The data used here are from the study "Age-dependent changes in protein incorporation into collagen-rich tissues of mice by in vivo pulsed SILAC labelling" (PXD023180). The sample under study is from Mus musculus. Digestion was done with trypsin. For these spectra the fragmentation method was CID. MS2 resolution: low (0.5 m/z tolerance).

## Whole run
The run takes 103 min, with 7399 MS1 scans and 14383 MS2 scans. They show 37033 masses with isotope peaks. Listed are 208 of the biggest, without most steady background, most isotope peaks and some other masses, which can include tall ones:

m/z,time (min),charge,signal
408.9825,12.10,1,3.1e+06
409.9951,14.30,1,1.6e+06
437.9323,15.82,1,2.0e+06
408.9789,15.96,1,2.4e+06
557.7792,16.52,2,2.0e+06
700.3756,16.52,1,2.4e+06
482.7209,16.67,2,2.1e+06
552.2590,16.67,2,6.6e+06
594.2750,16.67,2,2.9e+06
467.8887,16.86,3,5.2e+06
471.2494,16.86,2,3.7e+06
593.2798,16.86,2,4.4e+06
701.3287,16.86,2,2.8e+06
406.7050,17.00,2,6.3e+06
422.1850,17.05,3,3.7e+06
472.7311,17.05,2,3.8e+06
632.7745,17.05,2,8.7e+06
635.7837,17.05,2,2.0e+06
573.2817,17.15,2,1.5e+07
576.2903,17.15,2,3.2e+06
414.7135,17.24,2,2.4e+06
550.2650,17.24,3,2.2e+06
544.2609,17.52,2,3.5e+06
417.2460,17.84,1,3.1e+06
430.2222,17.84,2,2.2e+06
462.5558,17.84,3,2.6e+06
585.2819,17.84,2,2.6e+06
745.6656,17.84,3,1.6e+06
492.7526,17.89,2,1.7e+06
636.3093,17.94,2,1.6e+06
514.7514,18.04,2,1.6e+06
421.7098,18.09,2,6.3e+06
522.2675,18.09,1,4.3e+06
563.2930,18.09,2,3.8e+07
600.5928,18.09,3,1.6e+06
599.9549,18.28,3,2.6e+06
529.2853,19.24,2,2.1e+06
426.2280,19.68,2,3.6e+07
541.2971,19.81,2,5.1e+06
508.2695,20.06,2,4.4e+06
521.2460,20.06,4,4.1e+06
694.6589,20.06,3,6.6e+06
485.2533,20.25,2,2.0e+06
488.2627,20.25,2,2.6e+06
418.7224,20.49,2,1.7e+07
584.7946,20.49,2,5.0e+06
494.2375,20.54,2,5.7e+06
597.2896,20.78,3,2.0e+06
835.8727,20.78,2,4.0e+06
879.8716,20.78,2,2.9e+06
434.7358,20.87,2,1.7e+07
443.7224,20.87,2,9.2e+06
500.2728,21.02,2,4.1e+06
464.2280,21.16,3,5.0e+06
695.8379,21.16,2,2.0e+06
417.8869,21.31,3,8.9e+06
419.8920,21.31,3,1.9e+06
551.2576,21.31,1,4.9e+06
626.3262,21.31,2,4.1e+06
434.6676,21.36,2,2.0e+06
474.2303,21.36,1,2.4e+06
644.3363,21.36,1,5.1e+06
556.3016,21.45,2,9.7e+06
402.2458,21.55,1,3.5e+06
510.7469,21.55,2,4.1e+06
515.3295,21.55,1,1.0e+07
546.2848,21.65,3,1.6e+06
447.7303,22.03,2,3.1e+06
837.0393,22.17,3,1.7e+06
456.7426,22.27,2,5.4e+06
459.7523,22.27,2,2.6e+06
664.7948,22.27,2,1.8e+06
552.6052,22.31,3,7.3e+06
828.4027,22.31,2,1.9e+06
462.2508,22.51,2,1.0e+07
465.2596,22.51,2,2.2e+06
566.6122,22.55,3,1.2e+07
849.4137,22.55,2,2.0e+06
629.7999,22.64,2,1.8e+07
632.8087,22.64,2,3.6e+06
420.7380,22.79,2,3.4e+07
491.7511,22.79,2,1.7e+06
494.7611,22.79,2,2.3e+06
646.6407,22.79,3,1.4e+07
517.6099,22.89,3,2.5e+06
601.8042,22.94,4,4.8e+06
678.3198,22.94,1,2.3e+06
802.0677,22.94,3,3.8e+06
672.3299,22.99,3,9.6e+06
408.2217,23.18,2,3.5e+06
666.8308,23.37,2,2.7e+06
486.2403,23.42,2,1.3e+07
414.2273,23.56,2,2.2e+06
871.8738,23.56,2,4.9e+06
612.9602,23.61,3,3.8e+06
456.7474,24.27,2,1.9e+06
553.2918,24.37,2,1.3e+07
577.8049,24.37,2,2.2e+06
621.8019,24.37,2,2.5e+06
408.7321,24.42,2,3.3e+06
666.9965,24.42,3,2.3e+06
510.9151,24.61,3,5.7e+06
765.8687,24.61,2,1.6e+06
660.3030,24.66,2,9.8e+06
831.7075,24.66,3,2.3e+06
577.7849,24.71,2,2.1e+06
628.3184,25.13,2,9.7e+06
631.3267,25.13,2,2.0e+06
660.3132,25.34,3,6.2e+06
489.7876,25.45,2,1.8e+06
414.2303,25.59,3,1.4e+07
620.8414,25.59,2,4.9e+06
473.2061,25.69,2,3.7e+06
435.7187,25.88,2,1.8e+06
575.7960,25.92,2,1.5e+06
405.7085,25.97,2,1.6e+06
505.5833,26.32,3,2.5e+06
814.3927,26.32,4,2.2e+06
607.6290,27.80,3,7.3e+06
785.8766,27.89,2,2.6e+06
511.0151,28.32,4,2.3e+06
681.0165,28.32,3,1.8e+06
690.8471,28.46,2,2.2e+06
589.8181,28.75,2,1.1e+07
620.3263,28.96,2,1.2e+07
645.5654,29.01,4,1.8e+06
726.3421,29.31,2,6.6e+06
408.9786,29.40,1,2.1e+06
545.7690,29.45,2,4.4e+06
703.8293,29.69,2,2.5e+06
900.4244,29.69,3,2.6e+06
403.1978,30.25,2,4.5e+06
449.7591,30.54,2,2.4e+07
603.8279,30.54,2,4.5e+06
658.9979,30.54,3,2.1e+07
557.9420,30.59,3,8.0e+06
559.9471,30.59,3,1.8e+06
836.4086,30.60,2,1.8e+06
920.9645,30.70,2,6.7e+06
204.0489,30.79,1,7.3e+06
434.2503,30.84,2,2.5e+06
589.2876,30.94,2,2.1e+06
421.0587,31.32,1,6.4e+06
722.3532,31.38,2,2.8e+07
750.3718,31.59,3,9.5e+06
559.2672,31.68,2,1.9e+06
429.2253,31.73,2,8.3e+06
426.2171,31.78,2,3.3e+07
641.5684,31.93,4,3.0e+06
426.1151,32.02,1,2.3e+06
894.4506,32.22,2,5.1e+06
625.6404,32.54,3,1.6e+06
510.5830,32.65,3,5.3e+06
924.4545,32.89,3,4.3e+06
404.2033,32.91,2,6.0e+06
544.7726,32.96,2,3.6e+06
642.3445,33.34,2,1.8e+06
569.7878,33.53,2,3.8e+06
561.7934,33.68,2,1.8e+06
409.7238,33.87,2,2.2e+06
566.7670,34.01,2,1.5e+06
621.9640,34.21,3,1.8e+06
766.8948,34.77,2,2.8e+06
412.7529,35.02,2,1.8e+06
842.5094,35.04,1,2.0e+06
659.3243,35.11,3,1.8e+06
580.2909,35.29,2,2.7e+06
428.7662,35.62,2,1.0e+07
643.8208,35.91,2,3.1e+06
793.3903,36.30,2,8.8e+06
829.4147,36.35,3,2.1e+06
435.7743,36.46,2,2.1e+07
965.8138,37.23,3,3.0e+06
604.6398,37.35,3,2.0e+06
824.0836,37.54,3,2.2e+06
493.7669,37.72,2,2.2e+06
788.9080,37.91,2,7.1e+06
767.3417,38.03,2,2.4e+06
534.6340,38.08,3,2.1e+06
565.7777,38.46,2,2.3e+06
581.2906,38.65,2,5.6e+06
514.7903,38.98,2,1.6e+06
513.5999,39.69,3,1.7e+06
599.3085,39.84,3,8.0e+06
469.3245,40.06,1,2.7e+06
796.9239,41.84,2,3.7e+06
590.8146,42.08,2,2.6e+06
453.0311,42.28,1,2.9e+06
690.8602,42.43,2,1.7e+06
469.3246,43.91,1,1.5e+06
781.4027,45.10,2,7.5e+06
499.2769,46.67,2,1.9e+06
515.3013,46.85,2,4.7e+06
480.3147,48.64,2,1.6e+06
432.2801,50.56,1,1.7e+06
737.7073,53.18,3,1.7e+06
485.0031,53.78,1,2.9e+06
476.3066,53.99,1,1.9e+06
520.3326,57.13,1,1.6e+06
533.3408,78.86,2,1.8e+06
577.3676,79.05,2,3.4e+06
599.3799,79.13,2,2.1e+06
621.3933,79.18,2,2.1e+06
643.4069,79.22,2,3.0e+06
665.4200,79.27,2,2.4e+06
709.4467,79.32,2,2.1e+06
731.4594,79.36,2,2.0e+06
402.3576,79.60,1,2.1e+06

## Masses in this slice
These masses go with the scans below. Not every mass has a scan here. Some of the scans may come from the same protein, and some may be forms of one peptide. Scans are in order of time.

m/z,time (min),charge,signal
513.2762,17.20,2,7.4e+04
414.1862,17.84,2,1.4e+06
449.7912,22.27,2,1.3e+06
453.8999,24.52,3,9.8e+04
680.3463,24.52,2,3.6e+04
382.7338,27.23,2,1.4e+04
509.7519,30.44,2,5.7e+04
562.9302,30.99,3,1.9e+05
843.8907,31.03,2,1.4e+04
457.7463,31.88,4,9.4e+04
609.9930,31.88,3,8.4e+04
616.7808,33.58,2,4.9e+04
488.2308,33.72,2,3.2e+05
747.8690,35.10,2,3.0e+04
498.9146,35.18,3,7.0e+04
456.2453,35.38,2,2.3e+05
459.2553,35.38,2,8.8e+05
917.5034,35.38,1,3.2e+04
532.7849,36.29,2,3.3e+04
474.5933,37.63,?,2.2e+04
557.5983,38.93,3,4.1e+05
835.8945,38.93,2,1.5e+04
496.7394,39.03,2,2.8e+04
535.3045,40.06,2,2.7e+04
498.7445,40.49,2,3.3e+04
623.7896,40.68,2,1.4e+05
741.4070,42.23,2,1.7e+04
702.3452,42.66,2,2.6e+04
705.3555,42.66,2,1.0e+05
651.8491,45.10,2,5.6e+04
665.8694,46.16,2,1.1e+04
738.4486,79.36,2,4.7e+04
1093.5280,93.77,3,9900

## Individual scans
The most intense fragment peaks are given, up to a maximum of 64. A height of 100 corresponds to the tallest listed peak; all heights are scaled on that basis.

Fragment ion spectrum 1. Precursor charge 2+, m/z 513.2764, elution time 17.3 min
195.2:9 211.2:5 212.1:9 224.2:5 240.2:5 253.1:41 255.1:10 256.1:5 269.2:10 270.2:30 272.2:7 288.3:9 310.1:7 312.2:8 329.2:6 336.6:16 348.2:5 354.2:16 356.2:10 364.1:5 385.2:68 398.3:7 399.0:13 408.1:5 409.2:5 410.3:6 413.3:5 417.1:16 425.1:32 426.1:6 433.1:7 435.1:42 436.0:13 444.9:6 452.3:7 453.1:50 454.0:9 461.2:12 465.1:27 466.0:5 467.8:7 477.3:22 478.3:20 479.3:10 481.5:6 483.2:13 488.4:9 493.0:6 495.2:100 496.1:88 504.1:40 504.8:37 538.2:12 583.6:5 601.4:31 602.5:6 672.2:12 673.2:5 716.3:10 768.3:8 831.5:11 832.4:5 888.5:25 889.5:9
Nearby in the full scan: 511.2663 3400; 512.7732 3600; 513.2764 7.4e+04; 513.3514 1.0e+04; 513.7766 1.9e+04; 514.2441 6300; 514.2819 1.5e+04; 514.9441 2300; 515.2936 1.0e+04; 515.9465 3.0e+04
Likeliest peptide: HGDDLK[+6.0201]NSK[+6.0201] (99%)
Protein: Keratin, type II cytoskeletal 1b (Krt77, Q6IFZ6) (or a close relative)
Interpreted peaks: 240.2 = y2, 354.2 = y3, 488.4 = y4, 601.4 = y5, 716.3 = y6, 831.5 = y7, 888.5 = y8, 444.9 = y8 2+, 195.2 = b2, 310.1 = b3, 425.1 = b4, 538.2 = b5, 672.2 = b6, 336.6 = b6 2+, 768.3 = b7-H2O, 504.1 = p-H2O 2+, 426.1 = b4 M+1, 602.5 = y5 M+1, 673.2 = b6 M+1, 832.4 = y7 M+1, 889.5 = y8 M+1

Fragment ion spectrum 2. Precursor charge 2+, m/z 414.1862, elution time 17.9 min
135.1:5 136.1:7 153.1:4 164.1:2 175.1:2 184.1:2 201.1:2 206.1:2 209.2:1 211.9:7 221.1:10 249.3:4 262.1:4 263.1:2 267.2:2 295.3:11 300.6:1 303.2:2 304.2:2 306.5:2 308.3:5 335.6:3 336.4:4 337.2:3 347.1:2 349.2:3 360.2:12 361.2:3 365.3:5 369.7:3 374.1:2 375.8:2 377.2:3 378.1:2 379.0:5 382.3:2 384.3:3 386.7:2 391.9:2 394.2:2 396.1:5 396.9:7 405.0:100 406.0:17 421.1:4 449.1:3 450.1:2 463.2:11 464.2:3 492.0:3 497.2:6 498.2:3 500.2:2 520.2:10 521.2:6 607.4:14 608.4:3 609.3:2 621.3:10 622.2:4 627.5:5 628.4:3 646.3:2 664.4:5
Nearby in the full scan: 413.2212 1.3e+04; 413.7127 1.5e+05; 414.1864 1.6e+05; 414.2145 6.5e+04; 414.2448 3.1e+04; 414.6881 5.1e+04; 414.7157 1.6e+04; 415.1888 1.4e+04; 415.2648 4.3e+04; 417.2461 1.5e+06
Likeliest peptide: YGSGGGSSR (99%)
Protein: Keratin, type II cytoskeletal 1b (Krt77, Q6IFZ6) (or a close relative)
Interpreted peaks: 262.1 = y2, 349.2 = y3, 463.2 = y5, 520.2 = y6, 607.4 = y7, 664.4 = y8, 221.1 = b2, 295.3 = y7-H2O 2+, 405.0 = p-H2O 2+, 464.2 = y5 M+1, 608.4 = y7 M+1

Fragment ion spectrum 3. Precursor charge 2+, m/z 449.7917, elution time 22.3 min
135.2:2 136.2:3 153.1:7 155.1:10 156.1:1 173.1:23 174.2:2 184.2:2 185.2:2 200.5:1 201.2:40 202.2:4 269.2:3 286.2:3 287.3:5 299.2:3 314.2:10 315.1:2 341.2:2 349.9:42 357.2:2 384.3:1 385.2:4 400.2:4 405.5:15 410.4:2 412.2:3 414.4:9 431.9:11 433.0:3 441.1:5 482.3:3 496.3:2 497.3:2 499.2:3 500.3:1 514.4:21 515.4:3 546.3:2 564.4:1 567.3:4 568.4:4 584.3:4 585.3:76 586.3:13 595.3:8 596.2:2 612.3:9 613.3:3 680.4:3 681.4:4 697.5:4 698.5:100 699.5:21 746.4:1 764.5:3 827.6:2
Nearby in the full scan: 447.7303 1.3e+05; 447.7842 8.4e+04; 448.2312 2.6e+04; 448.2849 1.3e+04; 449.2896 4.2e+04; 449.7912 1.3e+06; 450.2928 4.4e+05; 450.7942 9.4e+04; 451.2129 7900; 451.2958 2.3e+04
Likeliest peptide: AEIANIK[+6.0201]K[+6.0201] (99%)
Protein: Keratin, type II cytoskeletal 1b (Krt77, Q6IFZ6) (or a close relative)
Interpreted peaks: 153.1 = y1, 287.3 = y2, 400.2 = y3, 514.4 = y4, 585.3 = y5, 698.5 = y6, 349.9 = y6 2+, 827.6 = y7, 414.4 = y7 2+, 201.2 = b2, 314.2 = b3, 385.2 = b4, 499.2 = b5, 612.3 = b6, 746.4 = b7, 269.2 = y2-H2O, 497.3 = y4-NH3, 680.4 = y6-H2O, 681.4 = y6-NH3, 405.5 = y7-H2O 2+, 482.3 = b5-NH3, 595.3 = b6-NH3, 173.1 = a2, 286.2 = a3, 584.3 = a6, 500.3 = b5 M+1, 515.4 = y4 M+1, 586.3 = y5 M+1, 596.2 = b6-NH3 M+1, 613.3 = b6 M+1, 699.5 = y6 M+1

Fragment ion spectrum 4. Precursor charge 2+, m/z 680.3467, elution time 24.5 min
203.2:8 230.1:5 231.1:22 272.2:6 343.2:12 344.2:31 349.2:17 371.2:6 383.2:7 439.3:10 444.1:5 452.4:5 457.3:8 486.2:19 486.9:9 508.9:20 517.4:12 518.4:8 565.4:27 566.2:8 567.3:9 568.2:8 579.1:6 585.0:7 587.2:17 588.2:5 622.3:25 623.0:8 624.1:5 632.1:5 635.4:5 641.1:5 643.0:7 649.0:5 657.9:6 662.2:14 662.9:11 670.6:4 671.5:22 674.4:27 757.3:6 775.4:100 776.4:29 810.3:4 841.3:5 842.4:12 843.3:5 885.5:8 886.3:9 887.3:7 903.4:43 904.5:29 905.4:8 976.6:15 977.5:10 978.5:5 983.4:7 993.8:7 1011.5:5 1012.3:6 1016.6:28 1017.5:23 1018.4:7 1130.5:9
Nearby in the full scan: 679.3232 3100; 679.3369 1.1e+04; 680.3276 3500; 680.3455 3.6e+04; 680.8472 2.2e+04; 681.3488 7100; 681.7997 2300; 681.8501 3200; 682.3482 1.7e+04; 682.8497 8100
Likeliest peptide: TQ[+0.9840]ILQTSTHSSR (95%)
Protein: Keratin, type II cytoskeletal 1b (Krt77, Q6IFZ6) (or a close relative)
Interpreted peaks: 349.2 = y3, 486.2 = y4, 587.2 = y5, 674.4 = y6, 775.4 = y7, 903.4 = y8, 452.4 = y8 2+, 1016.6 = y9, 508.9 = y9 2+, 565.4 = y10 2+, 231.1 = b2, 344.2 = b3, 457.3 = b4, 1011.5 = b9, 757.3 = y7-H2O, 885.5 = y8-H2O, 439.3 = b4-H2O, 567.3 = b5-H2O, 203.2 = a2, 671.5 = p-H2O 2+, 588.2 = y5 M+1, 776.4 = y7 M+1, 904.5 = y8 M+1, 1017.5 = y9 M+1

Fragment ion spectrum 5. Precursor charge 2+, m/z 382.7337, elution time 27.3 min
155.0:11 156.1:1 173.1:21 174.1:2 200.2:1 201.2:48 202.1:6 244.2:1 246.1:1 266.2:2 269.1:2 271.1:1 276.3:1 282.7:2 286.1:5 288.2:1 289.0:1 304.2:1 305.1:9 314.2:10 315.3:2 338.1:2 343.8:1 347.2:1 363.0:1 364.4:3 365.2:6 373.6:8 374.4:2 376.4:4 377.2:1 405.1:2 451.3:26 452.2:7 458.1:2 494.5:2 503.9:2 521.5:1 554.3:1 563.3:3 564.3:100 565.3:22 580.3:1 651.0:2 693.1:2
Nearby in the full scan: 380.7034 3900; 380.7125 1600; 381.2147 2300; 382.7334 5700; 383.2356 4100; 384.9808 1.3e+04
Compared with scan 3, this peptide measures about 134.12 Da lighter. The peaks in common include that scan's b2 and b3. Moved by the same mass, divided by the ion's charge: scan 3's y5 to 451.3 (y4 here), y6 to 564.3 (y5 here), y6 2+ to 282.7 (y5 2+ here).
Likeliest peptide: AEIANIK[+6.0201] (90%)
Protein: Keratin, type II cytoskeletal 1b (Krt77, Q6IFZ6) (or a close relative)
Interpreted peaks: 451.3 = y4, 564.3 = y5, 282.7 = y5 2+, 201.2 = b2, 314.2 = b3, 173.1 = a2, 286.1 = a3, 452.2 = y4 M+1, 565.3 = y5 M+1

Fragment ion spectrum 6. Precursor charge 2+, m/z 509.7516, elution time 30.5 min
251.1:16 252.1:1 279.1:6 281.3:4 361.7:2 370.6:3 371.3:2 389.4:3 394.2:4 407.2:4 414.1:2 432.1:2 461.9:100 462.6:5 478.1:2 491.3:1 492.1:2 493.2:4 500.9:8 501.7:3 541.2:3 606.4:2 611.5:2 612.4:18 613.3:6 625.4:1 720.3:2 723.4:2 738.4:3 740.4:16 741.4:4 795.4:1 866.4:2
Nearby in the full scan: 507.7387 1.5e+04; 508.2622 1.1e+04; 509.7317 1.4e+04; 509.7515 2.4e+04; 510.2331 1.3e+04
Likeliest peptide: DYQAM[+15.9949]LGAK[+6.0201] (99%)
Protein: Keratin, type II cytoskeletal 1b (Krt77, Q6IFZ6) (or a close relative)
Interpreted peaks: 281.3 = y3, 394.2 = y4, 541.2 = y5, 612.4 = y6, 740.4 = y7, 370.6 = y7 2+, 279.1 = b2, 407.2 = b3, 738.4 = b6, 795.4 = b7, 866.4 = b8, 251.1 = a2, 500.9 = p-H2O 2+, 613.3 = y6 M+1, 741.4 = y7 M+1

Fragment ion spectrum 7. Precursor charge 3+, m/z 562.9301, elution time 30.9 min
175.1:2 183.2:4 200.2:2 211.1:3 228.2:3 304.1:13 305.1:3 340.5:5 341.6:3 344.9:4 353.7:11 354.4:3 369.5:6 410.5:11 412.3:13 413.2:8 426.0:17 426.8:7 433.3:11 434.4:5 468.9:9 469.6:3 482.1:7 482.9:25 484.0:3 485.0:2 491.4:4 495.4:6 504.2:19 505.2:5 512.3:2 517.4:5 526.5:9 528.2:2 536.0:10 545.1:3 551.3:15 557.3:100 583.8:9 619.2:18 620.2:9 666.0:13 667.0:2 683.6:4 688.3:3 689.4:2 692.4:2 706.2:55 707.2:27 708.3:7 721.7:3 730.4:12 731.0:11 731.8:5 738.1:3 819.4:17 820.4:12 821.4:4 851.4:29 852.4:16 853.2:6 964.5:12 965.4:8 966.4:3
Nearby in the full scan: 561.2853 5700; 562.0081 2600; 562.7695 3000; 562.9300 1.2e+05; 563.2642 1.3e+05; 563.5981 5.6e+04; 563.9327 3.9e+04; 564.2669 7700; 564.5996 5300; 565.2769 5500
Likeliest peptide: QVEGM[+15.9949]HGLISDAEER (95%)
Protein: Keratin, type II cytoskeletal 1b (Krt77, Q6IFZ6) (or a close relative)
Interpreted peaks: 175.1 = y1, 304.1 = y2, 433.3 = y3, 504.2 = y4, 619.2 = y5, 706.2 = y6, 353.7 = y6 2+, 819.4 = y7, 410.5 = y7 2+, 495.4 = y9 2+, 666.0 = y12 2+, 730.4 = y13 2+, 228.2 = b2, 491.4 = b9 2+, 692.4 = b13 2+, 688.3 = y6-H2O, 211.1 = b2-NH3, 851.4 = b8-NH3, 964.5 = b9-NH3, 200.2 = a2, 557.3 = p-H2O 3+, 505.2 = y4 M+1, 620.2 = y5 M+1, 707.2 = y6 M+1, 852.4 = b8-NH3 M+1, 965.4 = b9-NH3 M+1

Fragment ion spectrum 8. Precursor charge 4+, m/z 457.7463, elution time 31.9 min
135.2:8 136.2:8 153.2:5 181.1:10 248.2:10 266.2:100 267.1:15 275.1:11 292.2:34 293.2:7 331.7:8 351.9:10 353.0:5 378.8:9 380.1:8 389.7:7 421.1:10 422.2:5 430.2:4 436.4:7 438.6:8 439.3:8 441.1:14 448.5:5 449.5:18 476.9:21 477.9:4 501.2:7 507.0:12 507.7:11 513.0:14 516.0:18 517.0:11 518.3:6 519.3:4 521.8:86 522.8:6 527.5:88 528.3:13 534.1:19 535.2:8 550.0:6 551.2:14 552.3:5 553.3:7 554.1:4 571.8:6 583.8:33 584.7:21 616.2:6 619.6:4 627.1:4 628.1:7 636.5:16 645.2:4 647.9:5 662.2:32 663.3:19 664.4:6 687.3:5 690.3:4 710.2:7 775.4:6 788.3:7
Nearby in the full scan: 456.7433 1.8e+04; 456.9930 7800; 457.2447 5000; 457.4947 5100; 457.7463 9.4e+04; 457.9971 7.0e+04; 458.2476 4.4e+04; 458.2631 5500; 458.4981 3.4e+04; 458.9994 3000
Likeliest peptide: YQELQITAGK[+6.0201]HGDDLK[+6.0201] (99%)
Protein: Keratin, type II cytoskeletal 1b (Krt77, Q6IFZ6) (or a close relative)
Interpreted peaks: 153.2 = y1, 266.2 = y2, 553.3 = y5, 690.3 = y6, 441.1 = y8 2+, 476.9 = y9 2+, 527.5 = y10 2+, 351.9 = y10 3+, 583.8 = y11 2+, 647.9 = y12 2+, 292.2 = b2, 421.1 = b3, 534.1 = b4, 662.2 = b5, 775.4 = b6, 521.8 = b14 3+, 248.2 = y2-H2O, 275.1 = b2-NH3, 645.2 = b5-NH3

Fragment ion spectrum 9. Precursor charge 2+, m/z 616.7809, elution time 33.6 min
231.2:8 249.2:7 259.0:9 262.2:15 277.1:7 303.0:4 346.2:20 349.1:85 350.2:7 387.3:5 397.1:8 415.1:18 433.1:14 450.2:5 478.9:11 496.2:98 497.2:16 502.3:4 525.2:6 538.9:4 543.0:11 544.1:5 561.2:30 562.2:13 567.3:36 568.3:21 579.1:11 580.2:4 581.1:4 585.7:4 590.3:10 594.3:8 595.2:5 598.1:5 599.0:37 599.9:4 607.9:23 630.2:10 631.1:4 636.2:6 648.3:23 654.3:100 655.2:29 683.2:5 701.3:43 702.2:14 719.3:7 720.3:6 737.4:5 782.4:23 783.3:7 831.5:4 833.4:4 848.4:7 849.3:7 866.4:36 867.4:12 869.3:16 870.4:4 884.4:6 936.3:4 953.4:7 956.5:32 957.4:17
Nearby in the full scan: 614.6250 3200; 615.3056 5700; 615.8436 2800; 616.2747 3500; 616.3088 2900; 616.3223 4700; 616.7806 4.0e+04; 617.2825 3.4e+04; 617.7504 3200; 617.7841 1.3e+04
Likeliest peptide: Q[+0.9840]FSSQSAFSSR (98%)
Protein: Keratin, type II cytoskeletal 1b (Krt77, Q6IFZ6) (or a close relative)
Interpreted peaks: 262.2 = y2, 349.1 = y3, 496.2 = y4, 567.3 = y5, 654.3 = y6, 782.4 = y7, 869.3 = y8, 956.5 = y9, 478.9 = y9 2+, 277.1 = b2, 579.1 = b5, 737.4 = b7, 884.4 = b8, 636.2 = y6-H2O, 259.0 = b2-H2O, 346.2 = b3-H2O, 433.1 = b4-H2O, 561.2 = b5-H2O, 719.3 = b7-H2O, 866.4 = b8-H2O, 953.4 = b9-H2O, 249.2 = a2, 607.9 = p-H2O 2+, 350.2 = y3 M+1, 497.2 = y4 M+1, 580.2 = b5 M+1, 655.2 = y6 M+1, 783.3 = y7 M+1, 870.4 = y8 M+1, 957.4 = y9 M+1

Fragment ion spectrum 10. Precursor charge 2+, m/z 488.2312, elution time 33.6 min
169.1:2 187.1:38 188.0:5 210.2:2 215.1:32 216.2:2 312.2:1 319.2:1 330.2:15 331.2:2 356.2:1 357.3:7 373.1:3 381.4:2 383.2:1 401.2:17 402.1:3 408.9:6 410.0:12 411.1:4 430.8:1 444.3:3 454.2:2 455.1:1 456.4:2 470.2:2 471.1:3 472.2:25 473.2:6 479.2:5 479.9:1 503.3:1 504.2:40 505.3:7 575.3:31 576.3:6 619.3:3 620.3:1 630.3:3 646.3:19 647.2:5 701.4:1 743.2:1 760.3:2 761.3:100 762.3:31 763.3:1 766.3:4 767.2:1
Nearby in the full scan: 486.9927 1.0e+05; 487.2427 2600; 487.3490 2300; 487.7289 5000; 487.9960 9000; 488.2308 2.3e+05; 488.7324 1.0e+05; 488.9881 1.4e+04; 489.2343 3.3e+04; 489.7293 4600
Likeliest peptide: DVDAAFM[+15.9949]GK[+6.0201] (99%)
Protein: Keratin, type II cytoskeletal 1b (Krt77, Q6IFZ6) (or a close relative)
Interpreted peaks: 210.2 = y2, 357.3 = y3, 504.2 = y4, 575.3 = y5, 646.3 = y6, 761.3 = y7, 215.1 = b2, 330.2 = b3, 401.2 = b4, 472.2 = b5, 619.3 = b6, 766.3 = b7, 454.2 = b5-H2O, 187.1 = a2, 373.1 = a4, 444.3 = a5, 479.2 = p-H2O 2+, 402.1 = b4 M+1, 473.2 = b5 M+1, 505.3 = y4 M+1, 576.3 = y5 M+1, 620.3 = b6 M+1, 647.2 = y6 M+1, 762.3 = y7 M+1, 767.2 = b7 M+1

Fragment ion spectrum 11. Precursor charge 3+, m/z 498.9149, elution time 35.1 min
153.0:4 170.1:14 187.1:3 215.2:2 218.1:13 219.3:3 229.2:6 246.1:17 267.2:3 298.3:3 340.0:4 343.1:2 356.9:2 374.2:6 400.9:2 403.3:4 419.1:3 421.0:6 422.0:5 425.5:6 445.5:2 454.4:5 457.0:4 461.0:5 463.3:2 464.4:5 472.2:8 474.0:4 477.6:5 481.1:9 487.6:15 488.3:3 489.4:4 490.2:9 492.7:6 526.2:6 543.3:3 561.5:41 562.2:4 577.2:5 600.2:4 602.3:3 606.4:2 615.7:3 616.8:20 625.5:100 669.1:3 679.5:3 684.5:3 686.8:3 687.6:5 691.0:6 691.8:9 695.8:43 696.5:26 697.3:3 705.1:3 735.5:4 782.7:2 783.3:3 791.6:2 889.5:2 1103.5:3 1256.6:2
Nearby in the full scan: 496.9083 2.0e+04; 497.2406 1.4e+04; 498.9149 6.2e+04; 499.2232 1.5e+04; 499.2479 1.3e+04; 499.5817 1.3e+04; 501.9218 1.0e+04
Likeliest peptide: NMQDVVEDYK[+6.0201]NK[+6.0201] (99%)
Protein: Keratin, type II cytoskeletal 1b (Krt77, Q6IFZ6) (or a close relative)
Interpreted peaks: 267.2 = y2, 679.5 = y5, 454.4 = y7 2+, 561.5 = y9 2+, 625.5 = y10 2+, 691.0 = y11 2+, 246.1 = b2, 374.2 = b3, 489.4 = b4, 229.2 = b2-NH3, 218.1 = a2

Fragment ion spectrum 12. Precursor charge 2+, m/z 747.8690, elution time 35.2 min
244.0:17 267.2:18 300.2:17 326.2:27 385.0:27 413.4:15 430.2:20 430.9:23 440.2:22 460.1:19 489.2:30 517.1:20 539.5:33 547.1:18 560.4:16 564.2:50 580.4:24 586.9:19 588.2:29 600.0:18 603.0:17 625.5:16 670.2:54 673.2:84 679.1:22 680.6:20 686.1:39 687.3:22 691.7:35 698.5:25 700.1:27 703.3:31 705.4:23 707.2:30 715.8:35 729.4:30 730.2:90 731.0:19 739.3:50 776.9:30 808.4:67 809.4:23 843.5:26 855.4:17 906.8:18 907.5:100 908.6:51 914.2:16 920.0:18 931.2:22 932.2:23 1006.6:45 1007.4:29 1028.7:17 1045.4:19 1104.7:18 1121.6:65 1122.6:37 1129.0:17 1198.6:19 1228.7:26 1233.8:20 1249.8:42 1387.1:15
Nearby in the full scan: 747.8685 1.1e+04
Same neutral mass as scan 11, at another charge and at about the same time. Recurring here: scan 11's b4, y2 and y10 2+.
Likeliest peptide: NMQDVVEDYK[+6.0201]NK[+6.0201] (99%)
Protein: Keratin, type II cytoskeletal 1b (Krt77, Q6IFZ6) (or a close relative)
Interpreted peaks: 267.2 = y2, 564.2 = y4, 808.4 = y6, 907.5 = y7, 1006.6 = y8, 1121.6 = y9, 1249.8 = y10, 625.5 = y10 2+, 489.2 = b4, 588.2 = b5, 687.3 = b6, 1228.7 = b10, 739.3 = p-H2O 2+, 809.4 = y6 M+1, 908.6 = y7 M+1, 1122.6 = y9 M+1

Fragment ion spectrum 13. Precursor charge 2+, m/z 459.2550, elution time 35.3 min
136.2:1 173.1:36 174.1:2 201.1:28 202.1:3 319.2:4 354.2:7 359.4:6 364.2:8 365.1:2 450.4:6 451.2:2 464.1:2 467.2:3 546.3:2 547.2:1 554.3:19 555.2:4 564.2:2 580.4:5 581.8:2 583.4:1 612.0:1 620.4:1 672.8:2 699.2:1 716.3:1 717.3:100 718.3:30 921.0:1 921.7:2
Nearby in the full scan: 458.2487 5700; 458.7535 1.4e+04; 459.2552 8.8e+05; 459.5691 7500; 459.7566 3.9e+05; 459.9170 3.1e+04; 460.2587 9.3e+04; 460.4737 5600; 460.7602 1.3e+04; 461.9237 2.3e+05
Likeliest peptide: SLYSLGGSK[+6.0201] (99%)
Protein: Keratin, type II cytoskeletal 1b (Krt77, Q6IFZ6) (or a close relative)
Interpreted peaks: 354.2 = y4, 467.2 = y5, 554.3 = y6, 717.3 = y7, 359.4 = y7 2+, 201.1 = b2, 364.2 = b3, 173.1 = a2, 365.1 = b3 M+1, 555.2 = y6 M+1, 718.3 = y7 M+1

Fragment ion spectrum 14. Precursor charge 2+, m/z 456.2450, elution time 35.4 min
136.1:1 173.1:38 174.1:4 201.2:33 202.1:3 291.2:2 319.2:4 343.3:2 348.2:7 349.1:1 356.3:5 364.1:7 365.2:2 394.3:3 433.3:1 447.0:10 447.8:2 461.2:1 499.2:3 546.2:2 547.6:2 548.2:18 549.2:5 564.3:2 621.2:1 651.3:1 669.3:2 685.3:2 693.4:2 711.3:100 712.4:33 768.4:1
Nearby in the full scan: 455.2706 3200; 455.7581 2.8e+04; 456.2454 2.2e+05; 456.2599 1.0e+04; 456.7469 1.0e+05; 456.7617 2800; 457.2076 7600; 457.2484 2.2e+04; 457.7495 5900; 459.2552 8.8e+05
Against scan 13, the neutral mass is about 6.02 Da lighter. The peaks in common include that scan's b2 and b3. Moved by the same mass, divided by the ion's charge: scan 13's y4 to 348.2, y6 to 548.2, y7 to 711.3, y7 2+ to 356.3.
Likeliest peptide: SLYSLGGSK (99%)
Protein: Keratin, type II cytoskeletal 1b (Krt77, Q6IFZ6) (or a close relative)
Interpreted peaks: 291.2 = y3, 348.2 = y4, 548.2 = y6, 711.3 = y7, 356.3 = y7 2+, 201.2 = b2, 364.1 = b3, 564.3 = b5, 173.1 = a2, 447.0 = p-H2O 2+, 136.1 = Y immonium, 365.2 = b3 M+1, 549.2 = y6 M+1, 712.4 = y7 M+1

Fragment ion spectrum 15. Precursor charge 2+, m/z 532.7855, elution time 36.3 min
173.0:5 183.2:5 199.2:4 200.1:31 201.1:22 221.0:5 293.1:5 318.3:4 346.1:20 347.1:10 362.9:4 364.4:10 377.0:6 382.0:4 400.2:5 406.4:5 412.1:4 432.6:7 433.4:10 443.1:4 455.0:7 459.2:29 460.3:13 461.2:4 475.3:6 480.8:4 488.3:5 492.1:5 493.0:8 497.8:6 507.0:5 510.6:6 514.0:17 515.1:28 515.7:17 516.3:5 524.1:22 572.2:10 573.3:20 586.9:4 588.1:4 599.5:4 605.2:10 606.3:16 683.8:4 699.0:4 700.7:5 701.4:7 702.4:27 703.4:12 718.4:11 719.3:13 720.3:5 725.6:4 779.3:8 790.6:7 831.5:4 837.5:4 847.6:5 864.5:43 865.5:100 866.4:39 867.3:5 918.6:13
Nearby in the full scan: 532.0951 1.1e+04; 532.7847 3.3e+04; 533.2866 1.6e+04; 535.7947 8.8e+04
Likeliest peptide: AQYELIAQ[+0.9840]K (80%)
Protein: Keratin, type II cytoskeletal 1b (Krt77, Q6IFZ6) (or a close relative), if the peptide is right
Interpreted peaks: 347.1 = y3, 460.3 = y4, 573.3 = y5, 702.4 = y6, 865.5 = y7, 433.4 = y7 2+, 200.1 = b2, 492.1 = b4, 605.2 = b5, 718.4 = b6, 183.2 = b2-NH3, 346.1 = b3-NH3, 701.4 = b6-NH3, 524.1 = p-H2O 2+, 461.2 = y4 M+1, 703.4 = y6 M+1, 866.4 = y7 M+1

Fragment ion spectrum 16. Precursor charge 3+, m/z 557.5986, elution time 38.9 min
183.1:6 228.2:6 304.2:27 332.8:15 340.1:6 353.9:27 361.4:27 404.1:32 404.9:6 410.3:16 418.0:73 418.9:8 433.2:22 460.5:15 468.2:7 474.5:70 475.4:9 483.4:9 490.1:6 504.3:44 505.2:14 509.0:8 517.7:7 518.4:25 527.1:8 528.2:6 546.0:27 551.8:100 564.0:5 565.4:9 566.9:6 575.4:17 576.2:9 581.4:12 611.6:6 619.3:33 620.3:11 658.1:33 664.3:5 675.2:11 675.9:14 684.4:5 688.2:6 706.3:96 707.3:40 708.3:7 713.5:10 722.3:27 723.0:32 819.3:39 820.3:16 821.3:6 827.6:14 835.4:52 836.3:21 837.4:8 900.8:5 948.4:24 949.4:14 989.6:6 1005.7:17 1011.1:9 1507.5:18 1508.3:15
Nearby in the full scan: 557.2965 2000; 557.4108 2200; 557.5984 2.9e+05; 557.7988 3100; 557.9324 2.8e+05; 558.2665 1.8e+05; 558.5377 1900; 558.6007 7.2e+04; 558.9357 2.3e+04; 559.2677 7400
Against scan 7, this peptide measures about 15.99 Da lighter. The peaks in common include scan 7's y2, y3, y4, y5, y6, y6 2+, y7 and y7 2+. Shifted by that mass, divided by the ion's charge: that scan's b9 2+ to 483.4, b13 2+ to 684.4, y12 2+ to 658.1.
Likeliest peptide: QVEGMHGLISDAEER (99%)
Protein: Keratin, type II cytoskeletal 1b (Krt77, Q6IFZ6) (or a close relative)
Interpreted peaks: 304.2 = y2, 433.2 = y3, 504.3 = y4, 619.3 = y5, 706.3 = y6, 353.9 = y6 2+, 819.3 = y7, 410.3 = y7 2+, 989.6 = y9, 564.0 = y10 2+, 658.1 = y12 2+, 228.2 = b2, 483.4 = b9 2+, 684.4 = b13 2+, 688.2 = y6-H2O, 713.5 = y13-H2O 2+, 340.1 = b3-NH3, 664.3 = b6-H2O, 332.8 = b6-H2O 2+, 361.4 = b7-H2O 2+, 948.4 = b9-NH3, 474.5 = b9-H2O 2+, 517.7 = b10-H2O 2+, 575.4 = b11-H2O 2+, 722.3 = y13 2+ or b7-NH3, 551.8 = p-H2O 3+, 505.2 = y4 M+1, 620.3 = y5 M+1, 707.3 = y6 M+1, 820.3 = y7 M+1, 949.4 = b9-NH3 M+1

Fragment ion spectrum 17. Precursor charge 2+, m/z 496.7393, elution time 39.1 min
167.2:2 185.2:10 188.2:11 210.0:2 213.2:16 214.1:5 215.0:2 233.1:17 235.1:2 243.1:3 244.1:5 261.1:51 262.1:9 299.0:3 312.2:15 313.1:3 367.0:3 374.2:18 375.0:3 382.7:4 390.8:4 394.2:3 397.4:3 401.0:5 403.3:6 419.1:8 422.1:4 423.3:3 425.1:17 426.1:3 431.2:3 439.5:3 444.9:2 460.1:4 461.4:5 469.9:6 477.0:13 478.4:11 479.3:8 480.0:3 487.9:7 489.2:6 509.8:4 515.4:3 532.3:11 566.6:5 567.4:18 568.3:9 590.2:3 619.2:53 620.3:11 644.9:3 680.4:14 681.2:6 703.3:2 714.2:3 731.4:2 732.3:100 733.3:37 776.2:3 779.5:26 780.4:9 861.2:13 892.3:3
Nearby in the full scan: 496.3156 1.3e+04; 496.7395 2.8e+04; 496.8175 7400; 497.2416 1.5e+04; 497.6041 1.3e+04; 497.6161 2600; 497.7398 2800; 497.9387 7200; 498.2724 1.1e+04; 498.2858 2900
Likeliest peptide: MEISELN[+0.9840]R (99%)
Protein: Keratin, type II cytoskeletal 1b (Krt77, Q6IFZ6) (or a close relative)
Interpreted peaks: 403.3 = y3, 532.3 = y4, 619.2 = y5, 732.3 = y6, 431.2 = y7 2+, 261.1 = b2, 374.2 = b3, 590.2 = b5, 703.3 = b6, 243.1 = b2-H2O, 233.1 = a2, 620.3 = y5 M+1, 733.3 = y6 M+1

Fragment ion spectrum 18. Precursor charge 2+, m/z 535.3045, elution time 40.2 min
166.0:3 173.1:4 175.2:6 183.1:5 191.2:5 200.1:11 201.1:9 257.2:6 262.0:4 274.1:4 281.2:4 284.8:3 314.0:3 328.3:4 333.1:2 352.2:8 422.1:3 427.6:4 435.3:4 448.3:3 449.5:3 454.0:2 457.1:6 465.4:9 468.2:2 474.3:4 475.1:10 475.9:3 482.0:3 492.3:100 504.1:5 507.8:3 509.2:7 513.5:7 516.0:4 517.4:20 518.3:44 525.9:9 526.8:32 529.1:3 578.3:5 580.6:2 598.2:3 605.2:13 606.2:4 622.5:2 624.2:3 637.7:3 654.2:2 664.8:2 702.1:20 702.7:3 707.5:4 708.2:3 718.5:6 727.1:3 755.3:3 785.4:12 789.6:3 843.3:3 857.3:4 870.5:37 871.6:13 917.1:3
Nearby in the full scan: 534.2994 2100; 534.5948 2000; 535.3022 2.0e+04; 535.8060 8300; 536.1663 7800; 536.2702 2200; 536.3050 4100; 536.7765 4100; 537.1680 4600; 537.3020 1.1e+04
Likeliest peptide: AQYELIAQK[+6.0201] (50%) or AQYEIIAQK[+6.0201] (50%)
Mass alone cannot separate the I and L versions.
Protein: Keratin, type II cytoskeletal 1b (Krt77, Q6IFZ6) (or a close relative)
Interpreted peaks, taking the likeliest candidate: 281.2 = y2, 352.2 = y3, 465.4 = y4, 707.5 = y6, 870.5 = y7, 200.1 = b2, 492.3 = b4, 605.2 = b5, 718.5 = b6, 789.6 = b7, 448.3 = y4-NH3, 183.1 = b2-NH3, 474.3 = b4-H2O, 475.1 = b4-NH3, 475.9 = b4-NH3 M+1, 606.2 = b5 M+1, 871.6 = y7 M+1

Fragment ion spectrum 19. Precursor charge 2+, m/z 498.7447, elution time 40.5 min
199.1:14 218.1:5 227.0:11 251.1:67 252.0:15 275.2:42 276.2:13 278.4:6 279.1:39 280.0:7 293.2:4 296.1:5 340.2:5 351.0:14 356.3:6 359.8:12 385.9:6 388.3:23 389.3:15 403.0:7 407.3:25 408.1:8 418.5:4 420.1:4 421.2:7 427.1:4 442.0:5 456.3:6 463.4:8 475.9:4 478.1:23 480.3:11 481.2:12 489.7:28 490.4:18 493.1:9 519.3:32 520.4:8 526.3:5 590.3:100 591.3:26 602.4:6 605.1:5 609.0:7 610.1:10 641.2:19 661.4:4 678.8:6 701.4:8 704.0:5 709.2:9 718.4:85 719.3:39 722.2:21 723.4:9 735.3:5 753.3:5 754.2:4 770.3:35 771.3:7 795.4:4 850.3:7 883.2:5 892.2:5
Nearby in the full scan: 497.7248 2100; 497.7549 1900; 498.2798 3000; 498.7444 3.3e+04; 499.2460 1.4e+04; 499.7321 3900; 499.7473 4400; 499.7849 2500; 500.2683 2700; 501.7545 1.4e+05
Against scan 6, this peptide measures about 22.01 Da lighter. Recurring here: scan 6's b2 and b3. Moved by the same mass, divided by the ion's charge: scan 6's y5 to 519.3, y6 to 590.3, y7 to 718.4, y7 2+ to 359.8.
Likeliest peptide: DYQAMLGAK (99%)
Protein: Keratin, type II cytoskeletal 1b (Krt77, Q6IFZ6) (or a close relative)
Interpreted peaks: 218.1 = y2, 275.2 = y3, 388.3 = y4, 519.3 = y5, 590.3 = y6, 718.4 = y7, 359.8 = y7 2+, 279.1 = b2, 407.3 = b3, 478.1 = b4, 722.2 = b6, 850.3 = b8, 701.4 = y7-NH3, 251.1 = a2, 489.7 = p-H2O 2+, 408.1 = b3 M+1, 520.4 = y5 M+1, 591.3 = y6 M+1, 719.3 = y7 M+1

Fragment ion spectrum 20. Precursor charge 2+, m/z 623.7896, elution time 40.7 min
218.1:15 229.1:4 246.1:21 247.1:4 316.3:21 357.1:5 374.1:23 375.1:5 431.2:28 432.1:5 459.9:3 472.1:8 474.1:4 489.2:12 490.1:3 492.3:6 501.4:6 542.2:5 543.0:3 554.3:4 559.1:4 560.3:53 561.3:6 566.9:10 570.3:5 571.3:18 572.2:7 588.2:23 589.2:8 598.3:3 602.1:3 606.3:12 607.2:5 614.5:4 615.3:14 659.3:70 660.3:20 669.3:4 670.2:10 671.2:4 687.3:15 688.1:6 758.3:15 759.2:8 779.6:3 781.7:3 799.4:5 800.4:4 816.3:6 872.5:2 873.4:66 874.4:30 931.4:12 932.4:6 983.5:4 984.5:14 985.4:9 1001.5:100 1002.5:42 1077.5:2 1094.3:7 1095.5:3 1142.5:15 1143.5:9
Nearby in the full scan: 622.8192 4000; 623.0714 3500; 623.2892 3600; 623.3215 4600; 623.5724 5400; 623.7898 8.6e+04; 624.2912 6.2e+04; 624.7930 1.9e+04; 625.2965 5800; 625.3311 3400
Against scan 11, the neutral mass is about 248.16 Da lighter. Recurring here: that scan's b2, b3 and b4. Moved by the same mass, divided by the ion's charge: scan 11's y5 to 431.2 (y3 here), y10 2+ to 501.4 (y8 2+ here), y11 2+ to 566.9 (y9 2+ here).
Likeliest peptide: NMQDVVEDYK[+6.0201] (99%)
Protein: Keratin, type II cytoskeletal 1b (Krt77, Q6IFZ6) (or a close relative)
Interpreted peaks: 316.3 = y2, 431.2 = y3, 560.3 = y4, 659.3 = y5, 758.3 = y6, 873.4 = y7, 1001.5 = y8, 501.4 = y8 2+, 566.9 = y9 2+, 246.1 = b2, 374.1 = b3, 489.2 = b4, 588.2 = b5, 687.3 = b6, 816.3 = b7, 931.4 = b8, 1094.3 = b9, 542.2 = y4-H2O, 983.5 = y8-H2O, 984.5 = y8-NH3, 229.1 = b2-NH3, 357.1 = b3-NH3, 472.1 = b4-NH3, 570.3 = b5-H2O, 571.3 = b5-NH3, 669.3 = b6-H2O, 670.2 = b6-NH3, 799.4 = b7-NH3, 1077.5 = b9-NH3, 218.1 = a2, 375.1 = b3 M+1, 432.1 = y3 M+1, 490.1 = b4 M+1, 561.3 = y4 M+1, 572.2 = b5-NH3 M+1, 589.2 = b5 M+1, 660.3 = y5 M+1, 671.2 = b6-NH3 M+1, 688.1 = b6 M+1, 759.2 = y6 M+1, 874.4 = y7 M+1, 932.4 = b8 M+1, 985.4 = y8-NH3 M+1, 1002.5 = y8 M+1, 1095.5 = b9 M+1

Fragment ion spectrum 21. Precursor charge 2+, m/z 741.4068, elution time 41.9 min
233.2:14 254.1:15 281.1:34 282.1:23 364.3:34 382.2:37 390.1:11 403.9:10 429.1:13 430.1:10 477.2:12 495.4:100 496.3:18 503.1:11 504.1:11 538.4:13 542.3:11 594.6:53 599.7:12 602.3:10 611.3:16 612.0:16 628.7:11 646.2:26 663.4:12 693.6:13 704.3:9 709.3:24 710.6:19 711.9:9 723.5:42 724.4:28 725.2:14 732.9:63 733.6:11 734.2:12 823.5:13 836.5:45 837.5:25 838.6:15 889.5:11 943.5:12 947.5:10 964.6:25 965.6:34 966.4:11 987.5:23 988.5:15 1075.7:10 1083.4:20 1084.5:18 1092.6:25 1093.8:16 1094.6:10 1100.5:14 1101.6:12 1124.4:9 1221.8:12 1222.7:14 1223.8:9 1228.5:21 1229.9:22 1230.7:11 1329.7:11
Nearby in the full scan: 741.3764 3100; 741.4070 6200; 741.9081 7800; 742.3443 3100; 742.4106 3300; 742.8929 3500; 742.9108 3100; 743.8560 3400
Likeliest peptide: FLEQQNQVLQTK[+6.0201] (99%)
Protein: Keratin, type II cytoskeletal 1b (Krt77, Q6IFZ6) (or a close relative)
Interpreted peaks: 254.1 = y2, 382.2 = y3, 495.4 = y4, 594.6 = y5, 836.5 = y7, 964.6 = y8, 1092.6 = y9, 1221.8 = y10, 390.1 = b3, 646.2 = b5, 987.5 = b8, 1100.5 = b9, 1228.5 = b10, 1329.7 = b11, 364.3 = y3-H2O, 477.2 = y4-H2O, 1075.7 = y9-NH3, 233.2 = a2, 496.3 = y4 M+1, 837.5 = y7 M+1, 988.5 = b8 M+1, 1093.8 = y9 M+1, 1101.6 = b9 M+1

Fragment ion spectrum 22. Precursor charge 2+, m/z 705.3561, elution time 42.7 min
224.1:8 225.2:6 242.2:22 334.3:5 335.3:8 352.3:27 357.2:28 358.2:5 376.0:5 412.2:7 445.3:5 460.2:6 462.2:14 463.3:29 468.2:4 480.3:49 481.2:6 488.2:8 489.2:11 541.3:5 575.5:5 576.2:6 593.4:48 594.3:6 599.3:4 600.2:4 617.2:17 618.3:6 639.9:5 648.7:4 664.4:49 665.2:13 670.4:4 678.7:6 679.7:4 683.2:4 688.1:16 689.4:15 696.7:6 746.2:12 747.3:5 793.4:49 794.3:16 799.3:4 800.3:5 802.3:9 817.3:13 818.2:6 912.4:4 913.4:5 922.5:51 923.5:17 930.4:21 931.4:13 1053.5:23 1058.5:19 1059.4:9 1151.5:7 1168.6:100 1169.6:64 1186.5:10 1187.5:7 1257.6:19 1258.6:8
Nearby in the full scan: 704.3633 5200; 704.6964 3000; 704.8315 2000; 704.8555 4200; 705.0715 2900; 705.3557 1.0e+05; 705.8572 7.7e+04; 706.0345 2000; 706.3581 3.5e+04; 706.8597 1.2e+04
Likeliest peptide: LQDMEEALQQAK[+6.0201] (99%)
Protein: Keratin, type II cytoskeletal 1b (Krt77, Q6IFZ6) (or a close relative)
Interpreted peaks: 352.3 = y3, 480.3 = y4, 593.4 = y5, 664.4 = y6, 793.4 = y7, 922.5 = y8, 1053.5 = y9, 1168.6 = y10, 648.7 = y11 2+, 242.2 = b2, 357.2 = b3, 488.2 = b4, 617.2 = b5, 746.2 = b6, 817.3 = b7, 930.4 = b8, 1058.5 = b9, 1186.5 = b10, 1257.6 = b11, 334.3 = y3-H2O, 335.3 = y3-NH3, 463.3 = y4-NH3, 1151.5 = y10-NH3, 599.3 = b5-H2O, 799.3 = b7-H2O, 800.3 = b7-NH3, 912.4 = b8-H2O, 913.4 = b8-NH3, 460.2 = a4, 462.2 = y4-H2O or y8 2+, 358.2 = b3 M+1, 481.2 = y4 M+1, 594.3 = y5 M+1, 618.3 = b5 M+1, 665.2 = y6 M+1, 747.3 = b6 M+1, 794.3 = y7 M+1, 818.2 = b7 M+1, 923.5 = y8 M+1, 931.4 = b8 M+1, 1059.4 = b9 M+1, 1169.6 = y10 M+1, 1187.5 = b10 M+1, 1258.6 = b11 M+1

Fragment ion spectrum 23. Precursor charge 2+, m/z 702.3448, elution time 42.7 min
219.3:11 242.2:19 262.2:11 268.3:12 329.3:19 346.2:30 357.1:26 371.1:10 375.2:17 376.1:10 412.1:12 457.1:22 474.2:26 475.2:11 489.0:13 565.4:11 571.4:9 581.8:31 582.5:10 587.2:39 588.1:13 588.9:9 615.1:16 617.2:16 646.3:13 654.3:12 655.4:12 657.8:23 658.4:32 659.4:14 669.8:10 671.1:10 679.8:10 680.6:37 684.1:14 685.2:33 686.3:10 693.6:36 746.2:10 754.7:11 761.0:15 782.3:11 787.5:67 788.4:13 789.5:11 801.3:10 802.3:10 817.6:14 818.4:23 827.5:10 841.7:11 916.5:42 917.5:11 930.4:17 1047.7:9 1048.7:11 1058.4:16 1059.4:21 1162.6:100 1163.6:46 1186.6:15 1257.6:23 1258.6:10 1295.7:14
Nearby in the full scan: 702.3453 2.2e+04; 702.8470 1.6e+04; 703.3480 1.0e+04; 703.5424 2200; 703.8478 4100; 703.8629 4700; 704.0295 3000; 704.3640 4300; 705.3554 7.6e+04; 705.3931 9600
Relative to scan 22, this peptide measures about 6.02 Da lighter. Shared peaks include scan 22's b2, b3, b5, b6, b8, b9, b10 and b11. Shifted by that mass: that scan's y3 to 346.2, y4 to 474.2, y5 to 587.2, y6 to 658.4, y7 to 787.5.
Likeliest peptide: LQDMEEALQQAK (99%)
Protein: Keratin, type II cytoskeletal 1b (Krt77, Q6IFZ6) (or a close relative)
Interpreted peaks: 346.2 = y3, 474.2 = y4, 587.2 = y5, 658.4 = y6, 787.5 = y7, 916.5 = y8, 1047.7 = y9, 1162.6 = y10, 581.8 = y10 2+, 242.2 = b2, 357.1 = b3, 617.2 = b5, 746.2 = b6, 930.4 = b8, 1058.4 = b9, 1186.6 = b10, 1257.6 = b11, 457.1 = y4-NH3, 329.3 = a3 or y3-NH3, 693.6 = p-H2O 2+, 475.2 = y4 M+1, 588.1 = y5 M+1, 659.4 = y6 M+1, 788.4 = y7 M+1, 917.5 = y8 M+1, 1163.6 = y10 M+1, 1258.6 = b11 M+1

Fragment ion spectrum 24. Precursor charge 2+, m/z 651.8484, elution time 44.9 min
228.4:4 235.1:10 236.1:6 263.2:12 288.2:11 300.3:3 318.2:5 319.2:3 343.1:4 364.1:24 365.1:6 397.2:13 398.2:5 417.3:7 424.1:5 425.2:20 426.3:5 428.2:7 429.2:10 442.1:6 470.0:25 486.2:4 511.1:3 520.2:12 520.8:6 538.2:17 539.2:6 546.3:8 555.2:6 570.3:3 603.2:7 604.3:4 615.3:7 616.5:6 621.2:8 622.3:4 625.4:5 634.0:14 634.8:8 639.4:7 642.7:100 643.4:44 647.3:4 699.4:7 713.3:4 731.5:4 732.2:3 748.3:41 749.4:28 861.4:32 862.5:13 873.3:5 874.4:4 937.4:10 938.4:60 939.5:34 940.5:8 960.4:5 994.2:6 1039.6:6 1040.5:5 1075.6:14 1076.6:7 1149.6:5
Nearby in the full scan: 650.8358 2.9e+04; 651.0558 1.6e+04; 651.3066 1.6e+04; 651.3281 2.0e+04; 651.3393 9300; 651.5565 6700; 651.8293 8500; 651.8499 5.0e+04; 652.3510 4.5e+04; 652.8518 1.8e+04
Likeliest peptide: QVDVLTTEQ[+0.9840]LR (99%)
Protein: Keratin, type II cytoskeletal 1b (Krt77, Q6IFZ6) (or a close relative)
Interpreted peaks: 288.2 = y2, 417.3 = y3, 546.3 = y4, 647.3 = y5, 748.3 = y6, 861.4 = y7, 960.4 = y8, 1075.6 = y9, 343.1 = b3, 442.1 = b4, 555.2 = b5, 424.1 = b4-H2O, 425.2 = b4-NH3, 639.4 = b6-NH3, 538.2 = b5-NH3 or y9 2+, 642.7 = p-H2O 2+, 426.3 = b4-NH3 M+1, 862.5 = y7 M+1, 1076.6 = y9 M+1

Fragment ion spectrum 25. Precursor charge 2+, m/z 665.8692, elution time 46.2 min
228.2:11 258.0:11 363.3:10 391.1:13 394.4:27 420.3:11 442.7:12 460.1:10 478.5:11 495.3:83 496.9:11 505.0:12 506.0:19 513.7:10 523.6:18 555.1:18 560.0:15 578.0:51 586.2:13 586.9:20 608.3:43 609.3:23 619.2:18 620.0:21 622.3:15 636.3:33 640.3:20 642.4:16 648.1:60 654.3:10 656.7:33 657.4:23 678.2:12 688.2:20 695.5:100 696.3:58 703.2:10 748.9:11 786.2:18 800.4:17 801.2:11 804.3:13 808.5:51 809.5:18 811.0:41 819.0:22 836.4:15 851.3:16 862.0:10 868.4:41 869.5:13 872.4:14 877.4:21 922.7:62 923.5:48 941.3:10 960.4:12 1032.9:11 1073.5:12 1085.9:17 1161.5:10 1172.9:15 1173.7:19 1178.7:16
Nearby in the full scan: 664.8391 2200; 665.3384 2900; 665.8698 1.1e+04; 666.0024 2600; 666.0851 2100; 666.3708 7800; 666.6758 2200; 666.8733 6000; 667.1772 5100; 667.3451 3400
Likeliest peptide: SASYNLSLTLQK[+6.0201] (99%)
Protein: Isoform 2 of LIM domain-binding protein 3 (Ldb3, Q9JKS4-2) (or a close relative)
Interpreted peaks: 394.4 = y3, 495.3 = y4, 608.3 = y5, 695.5 = y6, 808.5 = y7, 922.7 = y8, 586.9 = y10 2+, 622.3 = y11 2+, 636.3 = b6, 836.4 = b8, 1178.7 = b11, 228.2 = b3-H2O, 391.1 = b4-H2O, 619.2 = b6-NH3, 1161.5 = b11-NH3, 656.7 = p-H2O 2+, 609.3 = y5 M+1, 696.3 = y6 M+1, 809.5 = y7 M+1

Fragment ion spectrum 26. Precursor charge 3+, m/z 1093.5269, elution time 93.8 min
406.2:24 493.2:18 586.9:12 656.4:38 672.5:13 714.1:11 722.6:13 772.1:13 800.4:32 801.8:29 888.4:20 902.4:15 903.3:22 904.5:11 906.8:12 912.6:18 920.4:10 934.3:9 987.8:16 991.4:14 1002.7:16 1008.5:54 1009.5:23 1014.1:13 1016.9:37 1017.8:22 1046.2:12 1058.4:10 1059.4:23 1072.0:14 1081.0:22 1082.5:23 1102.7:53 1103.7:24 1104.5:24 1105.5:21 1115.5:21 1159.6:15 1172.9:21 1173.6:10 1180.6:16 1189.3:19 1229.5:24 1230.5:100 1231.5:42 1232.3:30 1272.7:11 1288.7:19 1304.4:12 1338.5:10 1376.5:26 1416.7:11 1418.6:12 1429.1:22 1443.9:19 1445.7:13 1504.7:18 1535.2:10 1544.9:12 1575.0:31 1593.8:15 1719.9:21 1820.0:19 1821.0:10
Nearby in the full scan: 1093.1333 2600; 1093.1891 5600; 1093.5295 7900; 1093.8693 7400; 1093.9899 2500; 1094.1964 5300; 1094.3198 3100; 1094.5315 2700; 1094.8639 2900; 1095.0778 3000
Likeliest peptide: M[+15.9949]SGALQSQVSISVQSSQVTIGGGGGGSGSYSGSSR selected as M+2 (70%) or M[+15.9949]SGALQSQVSISVQ[+0.9840]SSQVTIGGGGGGSGSYSGSSR selected as M+1 (10%) or M[+15.9949]SGALQSQVSISVQSSQ[+0.9840]VTIGGGGGGSGSYSGSSR selected as M+1 (5%)
Deamidation and a 13C precursor both add about 1 Da.
Protein: Keratin, type II cytoskeletal 1b (Krt77, Q6IFZ6) (or a close relative)
Interpreted peaks, taking the likeliest candidate: 406.2 = y4, 493.2 = y5, 656.4 = y6, 800.4 = y8, 1058.4 = y12, 1115.5 = y13, 586.9 = y14 2+, 1229.5 = y15, 722.6 = y17 2+, 772.1 = y18 2+

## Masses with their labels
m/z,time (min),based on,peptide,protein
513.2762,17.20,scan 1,HGDDLK[+6.0201]NSK[+6.0201],Krt77 (or a close relative)
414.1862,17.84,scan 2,YGSGGGSSR,Krt77 (or a close relative)
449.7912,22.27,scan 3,AEIANIK[+6.0201]K[+6.0201],Krt77 (or a close relative)
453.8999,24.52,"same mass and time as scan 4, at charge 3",TQ[+0.9840]ILQTSTHSSR,Krt77 (or a close relative)
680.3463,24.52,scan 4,TQ[+0.9840]ILQTSTHSSR,Krt77 (or a close relative)
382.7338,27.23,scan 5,AEIANIK[+6.0201],Krt77 (or a close relative)
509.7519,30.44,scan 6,DYQAM[+15.9949]LGAK[+6.0201],Krt77 (or a close relative)
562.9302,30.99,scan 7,QVEGM[+15.9949]HGLISDAEER,Krt77 (or a close relative)
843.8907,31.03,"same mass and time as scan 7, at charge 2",QVEGM[+15.9949]HGLISDAEER,Krt77 (or a close relative)
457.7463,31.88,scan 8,YQELQITAGK[+6.0201]HGDDLK[+6.0201],Krt77 (or a close relative)
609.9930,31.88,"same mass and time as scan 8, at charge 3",YQELQITAGK[+6.0201]HGDDLK[+6.0201],Krt77 (or a close relative)
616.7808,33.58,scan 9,Q[+0.9840]FSSQSAFSSR,Krt77 (or a close relative)
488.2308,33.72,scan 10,DVDAAFM[+15.9949]GK[+6.0201],Krt77 (or a close relative)
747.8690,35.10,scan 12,NMQDVVEDYK[+6.0201]NK[+6.0201],Krt77 (or a close relative)
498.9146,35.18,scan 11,NMQDVVEDYK[+6.0201]NK[+6.0201],Krt77 (or a close relative)
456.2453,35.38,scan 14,SLYSLGGSK,Krt77 (or a close relative)
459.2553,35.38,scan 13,SLYSLGGSK[+6.0201],Krt77 (or a close relative)
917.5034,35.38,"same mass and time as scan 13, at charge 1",SLYSLGGSK[+6.0201],Krt77 (or a close relative)
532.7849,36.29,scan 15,AQYELIAQ[+0.9840]K (uncertain),"Krt77 (or a close relative), if the peptide is right"
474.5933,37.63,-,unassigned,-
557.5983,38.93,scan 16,QVEGMHGLISDAEER,Krt77 (or a close relative)
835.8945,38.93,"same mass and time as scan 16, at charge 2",QVEGMHGLISDAEER,Krt77 (or a close relative)
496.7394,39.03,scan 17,MEISELN[+0.9840]R,Krt77 (or a close relative)
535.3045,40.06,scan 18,AQYELIAQK[+6.0201] (I or L uncertain),Krt77 (or a close relative)
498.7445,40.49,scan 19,DYQAMLGAK,Krt77 (or a close relative)
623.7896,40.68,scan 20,NMQDVVEDYK[+6.0201],Krt77 (or a close relative)
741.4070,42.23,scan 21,FLEQQNQVLQTK[+6.0201],Krt77 (or a close relative)
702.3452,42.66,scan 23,LQDMEEALQQAK,Krt77 (or a close relative)
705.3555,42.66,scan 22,LQDMEEALQQAK[+6.0201],Krt77 (or a close relative)
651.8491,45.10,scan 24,QVDVLTTEQ[+0.9840]LR,Krt77 (or a close relative)
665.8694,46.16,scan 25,SASYNLSLTLQK[+6.0201],Ldb3 (or a close relative)
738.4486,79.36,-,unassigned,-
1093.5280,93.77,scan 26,M[+15.9949]SGALQSQVSISVQSSQVTIGGGGGGSGSYSGSSR selected as M+2 (uncertain),Krt77 (or a close relative)

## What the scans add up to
- Scans 1, 2, 3, 4, 5, 6, 7, 8, 9, 10, 11, 12, 13, 14, 16, 17, 18, 19, 20, 21, 22, 23, 24 and 26: 19 peptides of Keratin, type II cytoskeletal 1b (Krt77, Q6IFZ6). These scans cover residues 4-14, 55-63, 187-198, 228-238, 245-256, 277-285, 343-351, 364-390, 397-419, 431-442, 451-459, 480-514 and 547-567 of its 572 residues. 4 of the peptides could also come from a close relative. Scan 15 may belong here too.